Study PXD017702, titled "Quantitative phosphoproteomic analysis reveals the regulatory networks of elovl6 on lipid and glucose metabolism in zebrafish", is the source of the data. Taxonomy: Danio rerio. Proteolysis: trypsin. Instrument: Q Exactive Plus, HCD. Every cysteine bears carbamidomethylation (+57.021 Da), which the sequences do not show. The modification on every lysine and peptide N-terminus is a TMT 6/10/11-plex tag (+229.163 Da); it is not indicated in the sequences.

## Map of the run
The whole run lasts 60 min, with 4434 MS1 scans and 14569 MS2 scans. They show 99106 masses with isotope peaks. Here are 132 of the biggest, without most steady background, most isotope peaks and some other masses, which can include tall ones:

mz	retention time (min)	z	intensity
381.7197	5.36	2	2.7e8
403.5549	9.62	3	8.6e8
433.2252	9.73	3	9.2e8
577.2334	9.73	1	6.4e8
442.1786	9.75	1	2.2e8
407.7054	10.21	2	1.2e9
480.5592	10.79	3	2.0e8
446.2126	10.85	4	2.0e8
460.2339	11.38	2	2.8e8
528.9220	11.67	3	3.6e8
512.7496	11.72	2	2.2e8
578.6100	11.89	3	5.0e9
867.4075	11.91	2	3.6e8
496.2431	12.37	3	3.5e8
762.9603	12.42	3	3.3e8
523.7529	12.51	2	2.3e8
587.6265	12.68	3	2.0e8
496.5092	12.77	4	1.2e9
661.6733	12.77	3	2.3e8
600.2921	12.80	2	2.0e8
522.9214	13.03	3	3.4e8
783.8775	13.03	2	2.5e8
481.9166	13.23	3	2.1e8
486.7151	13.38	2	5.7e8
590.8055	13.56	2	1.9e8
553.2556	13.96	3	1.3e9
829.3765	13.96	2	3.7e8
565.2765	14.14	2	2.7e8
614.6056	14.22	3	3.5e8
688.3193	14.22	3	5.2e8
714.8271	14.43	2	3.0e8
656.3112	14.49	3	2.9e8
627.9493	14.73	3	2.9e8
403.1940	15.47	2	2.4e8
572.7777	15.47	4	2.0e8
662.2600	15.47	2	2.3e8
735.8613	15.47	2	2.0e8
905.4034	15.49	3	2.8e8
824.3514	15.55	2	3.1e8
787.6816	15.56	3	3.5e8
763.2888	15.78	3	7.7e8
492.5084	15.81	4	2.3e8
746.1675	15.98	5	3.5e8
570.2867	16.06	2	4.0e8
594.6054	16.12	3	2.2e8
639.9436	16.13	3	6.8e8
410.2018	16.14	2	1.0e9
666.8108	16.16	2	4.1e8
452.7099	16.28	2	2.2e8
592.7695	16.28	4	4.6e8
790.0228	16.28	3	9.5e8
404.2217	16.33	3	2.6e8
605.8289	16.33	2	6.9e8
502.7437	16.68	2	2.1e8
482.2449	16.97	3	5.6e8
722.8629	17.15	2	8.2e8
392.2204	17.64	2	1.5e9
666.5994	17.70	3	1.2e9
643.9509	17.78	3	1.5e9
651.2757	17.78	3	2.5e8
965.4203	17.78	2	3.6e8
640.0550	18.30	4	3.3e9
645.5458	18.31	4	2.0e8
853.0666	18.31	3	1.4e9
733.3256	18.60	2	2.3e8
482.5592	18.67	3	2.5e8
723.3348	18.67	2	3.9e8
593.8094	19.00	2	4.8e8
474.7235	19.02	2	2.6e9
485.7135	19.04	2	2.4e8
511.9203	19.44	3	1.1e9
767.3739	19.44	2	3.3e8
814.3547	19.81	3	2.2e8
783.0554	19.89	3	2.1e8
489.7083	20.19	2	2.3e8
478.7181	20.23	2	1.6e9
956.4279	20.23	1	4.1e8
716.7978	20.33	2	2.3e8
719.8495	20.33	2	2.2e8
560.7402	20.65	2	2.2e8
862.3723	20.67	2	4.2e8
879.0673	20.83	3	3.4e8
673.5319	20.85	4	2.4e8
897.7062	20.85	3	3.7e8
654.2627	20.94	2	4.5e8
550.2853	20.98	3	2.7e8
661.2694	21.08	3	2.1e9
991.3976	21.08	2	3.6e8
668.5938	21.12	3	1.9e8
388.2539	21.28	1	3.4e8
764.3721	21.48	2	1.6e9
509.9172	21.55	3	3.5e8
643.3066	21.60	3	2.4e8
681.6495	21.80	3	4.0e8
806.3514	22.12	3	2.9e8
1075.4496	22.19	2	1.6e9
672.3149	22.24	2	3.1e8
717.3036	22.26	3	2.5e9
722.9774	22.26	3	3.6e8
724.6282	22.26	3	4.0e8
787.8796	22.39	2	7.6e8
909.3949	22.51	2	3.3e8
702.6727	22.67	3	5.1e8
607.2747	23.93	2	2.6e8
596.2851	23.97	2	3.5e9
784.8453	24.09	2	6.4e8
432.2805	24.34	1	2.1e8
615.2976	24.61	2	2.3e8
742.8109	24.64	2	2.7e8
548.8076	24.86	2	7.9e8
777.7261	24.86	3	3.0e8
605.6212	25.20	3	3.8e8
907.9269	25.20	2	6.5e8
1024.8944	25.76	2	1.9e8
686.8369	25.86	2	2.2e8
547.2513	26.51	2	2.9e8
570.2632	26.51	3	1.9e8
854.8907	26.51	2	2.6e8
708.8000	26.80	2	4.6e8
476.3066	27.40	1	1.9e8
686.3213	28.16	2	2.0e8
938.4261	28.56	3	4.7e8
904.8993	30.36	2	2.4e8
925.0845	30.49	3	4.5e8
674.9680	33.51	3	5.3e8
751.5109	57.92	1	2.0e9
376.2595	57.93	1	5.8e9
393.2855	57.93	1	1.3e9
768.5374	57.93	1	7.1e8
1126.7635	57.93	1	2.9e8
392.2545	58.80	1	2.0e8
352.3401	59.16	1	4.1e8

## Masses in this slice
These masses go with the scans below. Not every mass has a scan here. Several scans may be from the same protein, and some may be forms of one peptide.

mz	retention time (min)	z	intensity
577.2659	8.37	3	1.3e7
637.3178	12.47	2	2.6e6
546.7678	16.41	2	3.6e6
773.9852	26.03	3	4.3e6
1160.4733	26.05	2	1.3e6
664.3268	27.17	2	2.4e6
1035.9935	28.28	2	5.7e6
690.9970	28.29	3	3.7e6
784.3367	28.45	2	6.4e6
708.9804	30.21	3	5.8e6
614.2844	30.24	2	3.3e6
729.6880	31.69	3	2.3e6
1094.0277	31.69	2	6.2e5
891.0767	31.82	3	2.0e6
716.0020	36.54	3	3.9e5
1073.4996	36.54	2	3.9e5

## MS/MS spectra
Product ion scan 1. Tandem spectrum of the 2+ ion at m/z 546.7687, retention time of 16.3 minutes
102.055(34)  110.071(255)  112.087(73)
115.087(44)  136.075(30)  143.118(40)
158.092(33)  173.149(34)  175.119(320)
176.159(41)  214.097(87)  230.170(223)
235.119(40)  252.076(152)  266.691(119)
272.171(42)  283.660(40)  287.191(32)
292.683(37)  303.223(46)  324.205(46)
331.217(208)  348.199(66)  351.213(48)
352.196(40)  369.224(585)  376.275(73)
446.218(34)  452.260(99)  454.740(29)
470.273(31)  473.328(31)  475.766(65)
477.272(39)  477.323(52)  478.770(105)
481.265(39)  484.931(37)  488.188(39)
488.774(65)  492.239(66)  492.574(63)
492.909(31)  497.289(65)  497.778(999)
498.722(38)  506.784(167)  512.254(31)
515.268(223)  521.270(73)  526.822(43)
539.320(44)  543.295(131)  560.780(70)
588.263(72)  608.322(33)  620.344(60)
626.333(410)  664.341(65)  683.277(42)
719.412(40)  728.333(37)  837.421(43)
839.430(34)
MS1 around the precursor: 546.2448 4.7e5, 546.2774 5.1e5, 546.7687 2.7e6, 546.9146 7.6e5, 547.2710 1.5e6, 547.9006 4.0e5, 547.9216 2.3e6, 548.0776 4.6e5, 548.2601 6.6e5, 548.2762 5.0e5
Peptide candidates: {"TPDT[Phospho]PPR": "70%"}
Fragment matches: 175.119 (y1 +R) | 272.171 (y2 +P) | 369.224 (y3 +P) | 331.217 (b1 +T) | 543.295 (b3 +PD) | 158.092 (y1-17) | 351.213 (y3-18) | 352.196 (y3-17) | 452.260 (y4-98) | 664.341 (y6-98) | 626.333 (b4-98) | 303.223 (a1) | 497.778 (p-98^2) | 112.087 (R-17 immonium) | 230.170 (tag ion)

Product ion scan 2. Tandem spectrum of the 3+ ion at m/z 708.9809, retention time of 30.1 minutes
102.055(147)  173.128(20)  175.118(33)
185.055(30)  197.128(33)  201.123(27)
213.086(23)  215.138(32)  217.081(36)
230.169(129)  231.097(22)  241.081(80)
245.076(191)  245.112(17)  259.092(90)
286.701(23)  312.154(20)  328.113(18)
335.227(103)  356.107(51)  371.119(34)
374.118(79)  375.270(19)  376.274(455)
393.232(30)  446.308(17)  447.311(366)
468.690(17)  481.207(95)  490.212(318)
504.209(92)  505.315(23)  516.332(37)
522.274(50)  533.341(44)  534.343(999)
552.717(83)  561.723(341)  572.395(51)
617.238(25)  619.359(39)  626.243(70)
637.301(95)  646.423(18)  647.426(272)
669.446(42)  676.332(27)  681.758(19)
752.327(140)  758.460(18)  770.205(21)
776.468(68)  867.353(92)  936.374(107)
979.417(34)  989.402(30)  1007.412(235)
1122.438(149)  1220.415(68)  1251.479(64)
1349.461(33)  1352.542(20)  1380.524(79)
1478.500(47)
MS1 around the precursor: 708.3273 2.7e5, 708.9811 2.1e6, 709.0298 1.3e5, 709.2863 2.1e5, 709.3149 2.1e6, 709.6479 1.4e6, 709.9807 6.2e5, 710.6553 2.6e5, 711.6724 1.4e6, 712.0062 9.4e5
Peptide candidates: {"YEDDDS[Phospho]ADEEISAK": "99%"}
Fragment matches: 376.274 (y1 +K) | 447.311 (y2 +A) | 534.343 (y3 +S) | 647.426 (y4 +I) | 776.468 (y5 +E) | 393.232 (b1 +Y) | 522.274 (b2 +E) | 637.301 (b3 +D) | 752.327 (b4 +D) | 867.353 (b5 +D) | 1220.415 (b8 +S[Phospho]AD) | 1349.461 (b9 +E) | 1478.500 (b10 +E) | 516.332 (y3-18) | 758.460 (y5-18) | 936.374 (b6-98) | 1007.412 (b7-98) | 1122.438 (b8-98) | 1251.479 (b9-98) | 1380.524 (b10-98) | 173.128 (internal IS-28) | 201.123 (internal IS) | 217.081 (internal ED-28) | 231.097 (internal EE-28) | 241.081 (internal EE-18) | 245.076 (internal ED) | 259.092 (internal EE) | 356.107 (internal DEE-18) | 374.118 (internal DEE) | 102.055 (E immonium) | 230.169 (tag ion)

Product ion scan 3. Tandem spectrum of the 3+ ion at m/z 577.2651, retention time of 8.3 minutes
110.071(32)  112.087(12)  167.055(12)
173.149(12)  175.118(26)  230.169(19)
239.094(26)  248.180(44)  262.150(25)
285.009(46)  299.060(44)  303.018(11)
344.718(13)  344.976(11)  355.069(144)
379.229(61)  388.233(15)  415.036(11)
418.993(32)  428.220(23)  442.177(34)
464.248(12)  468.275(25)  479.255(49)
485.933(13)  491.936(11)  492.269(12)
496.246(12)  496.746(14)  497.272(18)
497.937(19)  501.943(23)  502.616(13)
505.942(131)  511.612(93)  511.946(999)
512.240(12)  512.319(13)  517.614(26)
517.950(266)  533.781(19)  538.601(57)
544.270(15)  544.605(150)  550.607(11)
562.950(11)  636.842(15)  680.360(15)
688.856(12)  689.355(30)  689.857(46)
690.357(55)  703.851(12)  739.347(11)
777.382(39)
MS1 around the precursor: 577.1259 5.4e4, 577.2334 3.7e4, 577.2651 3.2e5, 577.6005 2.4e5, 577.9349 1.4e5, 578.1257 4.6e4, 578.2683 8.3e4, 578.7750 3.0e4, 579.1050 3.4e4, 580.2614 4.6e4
Peptide candidates: {"THHGDS[Phospho]KS[Phospho]SR": "45%"}
Fragment matches: 175.118 (y1 +R) | 262.150 (y2 +S) | 468.275 (b2 +TH) | 777.382 (b5 +HGD) | 344.718 (y4-98^2) | 428.220 (y5-98^2) | 544.605 (p-98^3) | 110.071 (H immonium) | 112.087 (R-17 immonium) | 230.169 (tag ion)

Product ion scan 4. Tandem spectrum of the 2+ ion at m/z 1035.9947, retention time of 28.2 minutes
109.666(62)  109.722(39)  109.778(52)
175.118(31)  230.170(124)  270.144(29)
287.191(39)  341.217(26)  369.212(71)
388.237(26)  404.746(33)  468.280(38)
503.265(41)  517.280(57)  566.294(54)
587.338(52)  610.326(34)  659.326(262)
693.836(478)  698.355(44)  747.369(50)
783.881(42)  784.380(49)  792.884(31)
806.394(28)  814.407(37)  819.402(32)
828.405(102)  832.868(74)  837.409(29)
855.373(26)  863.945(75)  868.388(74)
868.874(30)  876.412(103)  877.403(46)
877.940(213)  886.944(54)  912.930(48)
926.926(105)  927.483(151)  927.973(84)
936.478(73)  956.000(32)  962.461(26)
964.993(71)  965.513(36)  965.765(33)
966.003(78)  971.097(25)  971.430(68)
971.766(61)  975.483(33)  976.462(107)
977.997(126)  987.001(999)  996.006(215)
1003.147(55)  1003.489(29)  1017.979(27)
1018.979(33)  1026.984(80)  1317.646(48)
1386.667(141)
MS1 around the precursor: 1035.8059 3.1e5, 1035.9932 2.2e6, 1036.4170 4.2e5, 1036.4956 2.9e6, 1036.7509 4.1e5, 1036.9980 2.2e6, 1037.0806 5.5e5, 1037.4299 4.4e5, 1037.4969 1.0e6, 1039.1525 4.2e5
Peptide candidates: {"GTETEEVRADS[Phospho]PTAVVT": "99%"}
Fragment matches: 587.338 (y6) | 287.191 (b1 +G) | 388.237 (b2 +T) | 517.280 (b3 +E) | 747.369 (b5 +TE) | 876.412 (b6 +E) | 975.483 (b7 +V) | 566.294 (b8^2 +R) | 1317.646 (b10 +AD) | 659.326 (b10^2) | 926.926 (b15^2) | 976.462 (b16^2 +V) | 1386.667 (b11-98) | 693.836 (b11-98^2) | 792.884 (b13-98^2) | 832.868 (b13-18^2) | 828.405 (b14-98^2) | 868.388 (b14-18^2) | 868.874 (b14-17^2) | 877.940 (b15-98^2) | 987.001 (p-98^2) | 1026.984 (p-18^2) | 270.144 (internal PTA) | 369.212 (internal PTAV) | 468.280 (internal PTAVV) | 230.170 (tag ion)

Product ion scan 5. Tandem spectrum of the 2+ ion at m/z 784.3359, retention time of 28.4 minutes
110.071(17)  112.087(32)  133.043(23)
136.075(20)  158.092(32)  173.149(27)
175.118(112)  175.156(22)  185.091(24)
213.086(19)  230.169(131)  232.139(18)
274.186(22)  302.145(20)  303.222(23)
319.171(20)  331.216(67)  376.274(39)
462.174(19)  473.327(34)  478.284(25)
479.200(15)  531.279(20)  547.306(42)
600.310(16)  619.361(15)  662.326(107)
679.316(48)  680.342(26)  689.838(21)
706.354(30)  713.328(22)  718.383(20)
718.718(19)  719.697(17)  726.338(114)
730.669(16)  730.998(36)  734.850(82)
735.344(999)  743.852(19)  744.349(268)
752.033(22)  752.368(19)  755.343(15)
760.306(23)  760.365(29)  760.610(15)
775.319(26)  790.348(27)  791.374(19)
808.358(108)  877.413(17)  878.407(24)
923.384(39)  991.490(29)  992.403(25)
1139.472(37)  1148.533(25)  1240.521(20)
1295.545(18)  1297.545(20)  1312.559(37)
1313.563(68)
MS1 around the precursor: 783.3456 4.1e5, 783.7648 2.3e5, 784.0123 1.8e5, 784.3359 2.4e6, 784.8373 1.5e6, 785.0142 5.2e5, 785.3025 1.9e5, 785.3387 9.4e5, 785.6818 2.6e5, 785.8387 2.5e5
Peptide candidates: {"TFS[Phospho]DESLCSGR": "99%"}
Fragment matches: 175.118 (y1 +R) | 232.139 (y2 +G) | 319.171 (y3 +S) | 479.200 (y4 +C) | 679.316 (y6 +SL) | 808.358 (y7 +E) | 923.384 (y8 +D) | 331.216 (b1 +T) | 478.284 (b2 +F) | 760.306 (b4 +S[Phospho]D) | 158.092 (y1-17) | 302.145 (y3-17) | 462.174 (y4-17) | 790.348 (y7-18) | 992.403 (y9-98) | 1139.472 (y10-98) | 547.306 (b3-98) | 662.326 (b4-98) | 791.374 (b5-98) | 878.407 (b6-98) | 991.490 (b7-98) | 303.222 (a1) | 735.344 (p-98^2) | 112.087 (R-17 immonium) | 133.043 (C(cam) immonium) | 230.169 (tag ion)

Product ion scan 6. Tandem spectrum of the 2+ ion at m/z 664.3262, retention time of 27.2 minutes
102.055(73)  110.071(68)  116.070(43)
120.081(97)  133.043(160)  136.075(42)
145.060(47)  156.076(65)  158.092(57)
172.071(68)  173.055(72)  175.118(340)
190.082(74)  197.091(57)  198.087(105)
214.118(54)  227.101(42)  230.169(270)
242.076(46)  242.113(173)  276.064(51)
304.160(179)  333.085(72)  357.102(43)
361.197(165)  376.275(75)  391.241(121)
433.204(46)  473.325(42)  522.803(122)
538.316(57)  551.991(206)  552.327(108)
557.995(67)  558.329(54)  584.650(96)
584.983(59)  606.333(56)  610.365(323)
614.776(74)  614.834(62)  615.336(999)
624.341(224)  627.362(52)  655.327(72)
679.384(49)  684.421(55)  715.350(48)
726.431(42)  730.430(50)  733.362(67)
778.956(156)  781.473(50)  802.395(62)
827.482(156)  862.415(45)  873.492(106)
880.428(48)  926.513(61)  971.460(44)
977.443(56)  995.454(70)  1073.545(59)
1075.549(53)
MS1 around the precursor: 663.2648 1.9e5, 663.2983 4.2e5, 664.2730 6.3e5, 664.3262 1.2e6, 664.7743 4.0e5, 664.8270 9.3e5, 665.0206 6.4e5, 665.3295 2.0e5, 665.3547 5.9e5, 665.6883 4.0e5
Peptide candidates: {"SLQS[Phospho]VAEER": "65%", "S[Phospho]LQSVAEER": "35%"}
Too few site-determining ions to place the modification firmly.
Fragment matches (best match): 175.118 (y1 +R) | 304.160 (y2 +E) | 433.204 (y3 +E) | 158.092 (y1-17) | 627.362 (b4-98) | 726.431 (b5-98) | 926.513 (b7-98) | 615.336 (p-98^2) | 655.327 (p-18^2) | 102.055 (E immonium) | 230.169 (tag ion)

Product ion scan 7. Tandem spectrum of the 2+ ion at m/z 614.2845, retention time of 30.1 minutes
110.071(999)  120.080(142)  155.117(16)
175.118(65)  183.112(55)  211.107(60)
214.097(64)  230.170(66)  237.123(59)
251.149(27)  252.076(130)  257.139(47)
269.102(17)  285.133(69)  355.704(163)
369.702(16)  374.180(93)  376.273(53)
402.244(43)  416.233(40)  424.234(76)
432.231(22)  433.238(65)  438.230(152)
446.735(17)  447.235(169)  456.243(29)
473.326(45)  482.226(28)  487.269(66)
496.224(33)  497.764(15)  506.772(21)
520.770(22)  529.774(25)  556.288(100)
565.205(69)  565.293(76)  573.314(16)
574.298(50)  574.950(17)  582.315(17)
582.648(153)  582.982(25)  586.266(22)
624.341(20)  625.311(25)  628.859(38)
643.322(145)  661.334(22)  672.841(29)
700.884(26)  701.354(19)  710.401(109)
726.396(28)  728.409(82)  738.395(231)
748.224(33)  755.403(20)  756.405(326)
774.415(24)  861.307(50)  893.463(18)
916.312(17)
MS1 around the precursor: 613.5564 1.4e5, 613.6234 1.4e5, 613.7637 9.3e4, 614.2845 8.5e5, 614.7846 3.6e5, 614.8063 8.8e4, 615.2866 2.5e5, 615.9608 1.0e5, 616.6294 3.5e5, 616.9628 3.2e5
Peptide candidates: {"GEASS[Phospho]IHFA": "45%", "GEAS[Phospho]SIHFA": "45%"}
Too few site-determining ions to place the modification firmly.
Fragment matches (best match): 237.123 (y2 +FA) | 374.180 (y3 +H) | 416.233 (b2 +GE) | 487.269 (b3 +A) | 574.298 (b4 +S) | 496.224 (b7^2 +S[Phospho]IH) | 556.288 (b4-18) | 643.322 (b5-98) | 756.405 (b6-98) | 893.463 (b7-98) | 447.235 (b7-98^2) | 520.770 (b8-98^2) | 565.293 (p-98^2) | 251.149 (internal IH) | 257.139 (internal HF-28) | 285.133 (internal HF) | 110.071 (H immonium) | 120.080 (F immonium) | 230.170 (tag ion)

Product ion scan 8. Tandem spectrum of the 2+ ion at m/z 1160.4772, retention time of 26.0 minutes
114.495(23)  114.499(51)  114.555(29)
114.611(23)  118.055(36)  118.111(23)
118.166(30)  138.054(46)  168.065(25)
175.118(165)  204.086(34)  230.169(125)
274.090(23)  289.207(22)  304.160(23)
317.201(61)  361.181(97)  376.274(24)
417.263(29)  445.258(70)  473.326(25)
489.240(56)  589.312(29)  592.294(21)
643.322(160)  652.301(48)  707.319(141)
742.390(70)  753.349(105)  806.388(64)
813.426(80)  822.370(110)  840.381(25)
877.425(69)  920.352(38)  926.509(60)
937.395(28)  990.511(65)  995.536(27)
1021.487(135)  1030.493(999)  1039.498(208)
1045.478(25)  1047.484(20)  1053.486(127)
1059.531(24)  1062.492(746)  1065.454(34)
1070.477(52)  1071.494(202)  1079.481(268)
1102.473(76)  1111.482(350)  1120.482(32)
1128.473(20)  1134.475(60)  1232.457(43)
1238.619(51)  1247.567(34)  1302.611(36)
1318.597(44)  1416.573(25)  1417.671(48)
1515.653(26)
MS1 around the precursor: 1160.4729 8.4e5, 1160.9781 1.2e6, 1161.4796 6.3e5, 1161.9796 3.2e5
Peptide candidates: {"SQM[Oxidation]DVALS[Phospho]QDS[Phospho]TYQGER": "95%"}
Fragment matches: 175.118 (y1 +R) | 304.160 (y2 +E) | 361.181 (y3 +G) | 489.240 (y4 +Q) | 652.301 (y5 +Y) | 753.349 (y6 +T) | 920.352 (y7 +S[Phospho]) | 317.201 (b1 +S) | 445.258 (b2 +Q) | 592.294 (b3 +M[Oxidation]) | 707.319 (b4 +D) | 806.388 (b5 +V) | 877.425 (b6 +A) | 990.511 (b7 +L) | 822.370 (y7-98) | 937.395 (y8-98) | 1065.454 (y9-98) | 1232.457 (y10-98) | 1416.573 (y12-98) | 1515.653 (y13-98) | 643.322 (b4-64) | 742.390 (b5-64) | 813.426 (b6-64) | 926.509 (b7-64) | 1059.531 (b8-98) | 1302.611 (b10-98) | 289.207 (a1) | 417.263 (a2) | 1111.482 (p-98^2) | 1128.473 (p-64^2) | 230.169 (tag ion)

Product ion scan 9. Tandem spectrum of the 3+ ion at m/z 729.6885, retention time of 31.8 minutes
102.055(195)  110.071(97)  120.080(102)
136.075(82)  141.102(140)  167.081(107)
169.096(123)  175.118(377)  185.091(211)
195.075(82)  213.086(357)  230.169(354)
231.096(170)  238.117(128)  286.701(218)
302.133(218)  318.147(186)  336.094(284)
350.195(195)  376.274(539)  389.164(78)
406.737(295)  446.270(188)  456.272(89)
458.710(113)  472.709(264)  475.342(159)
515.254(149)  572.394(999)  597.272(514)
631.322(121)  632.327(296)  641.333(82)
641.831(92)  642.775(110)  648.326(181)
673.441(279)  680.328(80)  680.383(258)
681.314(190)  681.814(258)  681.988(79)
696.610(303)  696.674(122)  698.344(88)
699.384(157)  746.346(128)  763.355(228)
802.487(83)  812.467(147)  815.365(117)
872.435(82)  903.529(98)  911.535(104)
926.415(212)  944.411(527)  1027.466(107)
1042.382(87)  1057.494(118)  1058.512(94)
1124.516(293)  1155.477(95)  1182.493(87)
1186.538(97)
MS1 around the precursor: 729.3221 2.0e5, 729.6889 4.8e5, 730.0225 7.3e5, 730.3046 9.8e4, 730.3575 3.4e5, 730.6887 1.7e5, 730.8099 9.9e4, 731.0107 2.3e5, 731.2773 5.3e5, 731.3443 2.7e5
Peptide candidates: {"SENADS[Phospho]EIETETPVK": "99%"}
Fragment matches: 376.274 (y1 +K) | 475.342 (y2 +V) | 572.394 (y3 +P) | 286.701 (y3^2) | 673.441 (y4 +T) | 802.487 (y5 +E) | 903.529 (y6 +T) | 631.322 (b4) | 746.346 (b5 +D) | 1042.382 (b7 +S[Phospho]E) | 1155.477 (b8 +I) | 815.365 (b6-98) | 944.411 (b7-98) | 1057.494 (b8-98) | 1186.538 (b9-98) | 102.055 (E immonium) | 230.169 (tag ion)

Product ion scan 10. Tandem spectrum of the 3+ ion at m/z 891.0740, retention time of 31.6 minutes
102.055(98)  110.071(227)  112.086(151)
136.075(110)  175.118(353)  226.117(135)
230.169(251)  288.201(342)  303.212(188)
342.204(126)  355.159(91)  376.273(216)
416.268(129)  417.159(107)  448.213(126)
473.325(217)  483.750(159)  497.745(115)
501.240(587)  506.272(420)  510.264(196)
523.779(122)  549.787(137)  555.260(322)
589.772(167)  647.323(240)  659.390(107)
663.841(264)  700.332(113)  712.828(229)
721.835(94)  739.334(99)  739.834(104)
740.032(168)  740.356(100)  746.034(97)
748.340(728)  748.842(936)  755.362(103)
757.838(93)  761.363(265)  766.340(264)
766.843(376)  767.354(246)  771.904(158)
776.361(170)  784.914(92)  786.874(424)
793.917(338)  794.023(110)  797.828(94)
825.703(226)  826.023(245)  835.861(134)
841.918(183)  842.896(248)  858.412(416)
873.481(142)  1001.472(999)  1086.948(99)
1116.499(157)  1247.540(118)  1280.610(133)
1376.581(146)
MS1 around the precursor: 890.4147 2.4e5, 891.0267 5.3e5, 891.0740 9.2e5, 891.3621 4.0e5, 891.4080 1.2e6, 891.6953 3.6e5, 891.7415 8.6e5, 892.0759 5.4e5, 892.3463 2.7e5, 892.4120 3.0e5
Peptide candidates: {"RIS[Phospho]DNVDSVEMDPQEHSFTR": "99%"}
Fragment matches: 175.118 (y1 +R) | 510.264 (y4 +SFT) | 647.323 (y5 +H) | 776.361 (y6 +E) | 1001.472 (y8 +PQ) | 501.240 (y8^2) | 1116.499 (y9 +D) | 1247.540 (y10 +M) | 1376.581 (y11 +E) | 448.213 (b5^2) | 497.745 (b6^2 +V) | 555.260 (b7^2 +D) | 712.828 (b10^2 +SVE) | 835.861 (b12^2 +MD) | 342.204 (b4-98^2) | 506.272 (b7-98^2) | 549.787 (b8-98^2) | 589.772 (b8-18^2) | 663.841 (b10-98^2) | 786.874 (b12-98^2) | 858.412 (p-98^3) | 226.117 (internal PQ) | 355.159 (internal PQE) | 102.055 (E immonium) | 110.071 (H immonium) | 112.086 (R-17 immonium) | 230.169 (tag ion)

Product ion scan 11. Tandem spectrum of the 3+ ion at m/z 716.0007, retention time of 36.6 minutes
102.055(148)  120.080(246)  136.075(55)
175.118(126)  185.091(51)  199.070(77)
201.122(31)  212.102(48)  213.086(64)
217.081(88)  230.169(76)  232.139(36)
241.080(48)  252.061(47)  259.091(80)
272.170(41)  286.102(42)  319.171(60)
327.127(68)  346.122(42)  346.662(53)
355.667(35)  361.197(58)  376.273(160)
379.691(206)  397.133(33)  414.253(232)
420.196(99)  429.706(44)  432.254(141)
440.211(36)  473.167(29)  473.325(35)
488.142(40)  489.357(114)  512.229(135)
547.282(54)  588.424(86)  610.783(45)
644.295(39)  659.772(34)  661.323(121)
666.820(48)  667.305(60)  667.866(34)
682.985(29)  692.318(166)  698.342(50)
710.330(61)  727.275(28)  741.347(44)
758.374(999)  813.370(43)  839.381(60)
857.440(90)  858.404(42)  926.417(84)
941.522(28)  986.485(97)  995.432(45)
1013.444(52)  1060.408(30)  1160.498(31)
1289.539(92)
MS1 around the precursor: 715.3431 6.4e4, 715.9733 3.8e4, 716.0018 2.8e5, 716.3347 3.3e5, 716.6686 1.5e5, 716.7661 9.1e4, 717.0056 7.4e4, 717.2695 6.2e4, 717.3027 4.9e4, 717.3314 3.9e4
Peptide candidates: {"TT[Phospho]PTFSSEEVPNDLSGR": "85%", "T[Phospho]TPTFSSEEVPNDLSGR": "10%"}
Too few site-determining ions to place the modification firmly.
Fragment matches (best match): 175.118 (y1 +R) | 232.139 (y2 +G) | 319.171 (y3 +S) | 432.254 (y4 +L) | 547.282 (y5 +D) | 661.323 (y6 +N) | 758.374 (y7 +P) | 379.691 (y7^2) | 857.440 (y8 +V) | 986.485 (y9 +E) | 512.229 (b2 +TT[Phospho]) | 710.330 (b4 +PT) | 1160.498 (b8) | 1289.539 (b9 +E) | 644.295 (y6-17) | 741.347 (y7-17) | 414.253 (b2-98) | 692.318 (b4-18) | 839.381 (b5-18) | 926.417 (b6-18) | 1013.444 (b7-18) | 199.070 (internal SE-18) | 201.122 (internal LS) | 212.102 (internal PN) | 217.081 (internal SE) | 241.080 (internal EE-18) | 259.091 (internal EE) | 327.127 (internal PND) | 346.122 (internal SEE) | 440.211 (internal EVPN) | 102.055 (E immonium) | 120.080 (F immonium) | 230.169 (tag ion)

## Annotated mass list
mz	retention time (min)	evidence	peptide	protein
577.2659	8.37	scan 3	THHGDS[Phospho]KS[Phospho]SR (only a guess)	vtg2, if the peptide is right
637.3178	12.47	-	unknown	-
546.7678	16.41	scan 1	TPDT[Phospho]PPR (uncertain)	sipa1l3, if the peptide is right
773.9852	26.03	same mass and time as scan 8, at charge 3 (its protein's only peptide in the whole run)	SQM[Oxidation]DVALS[Phospho]QDS[Phospho]TYQGER	upf1 (rests on one peptide)
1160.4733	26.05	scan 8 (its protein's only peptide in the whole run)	SQM[Oxidation]DVALS[Phospho]QDS[Phospho]TYQGER	upf1 (rests on one peptide)
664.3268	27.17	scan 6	SLQS[Phospho]VAEER (site uncertain)	rpl15
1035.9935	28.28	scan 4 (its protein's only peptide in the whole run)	GTETEEVRADS[Phospho]PTAVVT	eif4e1c (rests on one peptide)
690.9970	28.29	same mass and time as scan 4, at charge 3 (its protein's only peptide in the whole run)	GTETEEVRADS[Phospho]PTAVVT	eif4e1c (rests on one peptide)
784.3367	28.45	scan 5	TFS[Phospho]DESLCSGR	sipa1l3
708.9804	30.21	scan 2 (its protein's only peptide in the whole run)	YEDDDS[Phospho]ADEEISAK	kri1 (rests on one peptide)
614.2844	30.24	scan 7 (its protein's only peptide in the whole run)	GEASS[Phospho]IHFA (site uncertain)	orai1a (rests on one peptide)
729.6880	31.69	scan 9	SENADS[Phospho]EIETETPVK	vtg2
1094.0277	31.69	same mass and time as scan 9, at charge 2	SENADS[Phospho]EIETETPVK	vtg2
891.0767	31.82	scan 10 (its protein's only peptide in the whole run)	RIS[Phospho]DNVDSVEMDPQEHSFTR	herc1 (rests on one peptide)
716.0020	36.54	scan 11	TT[Phospho]PTFSSEEVPNDLSGR (site uncertain)	sipa1l3
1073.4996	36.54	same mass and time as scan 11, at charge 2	TT[Phospho]PTFSSEEVPNDLSGR (site uncertain)	sipa1l3

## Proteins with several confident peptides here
- Scans 5 and 11: 2 peptides of Signal-induced proliferation-associated 1-like 3 (sipa1l3, A0A8M2BKX6). These scans cover residues 1495-1505 and 1637-1653 of its 1718 residues. Scan 1 may belong here too.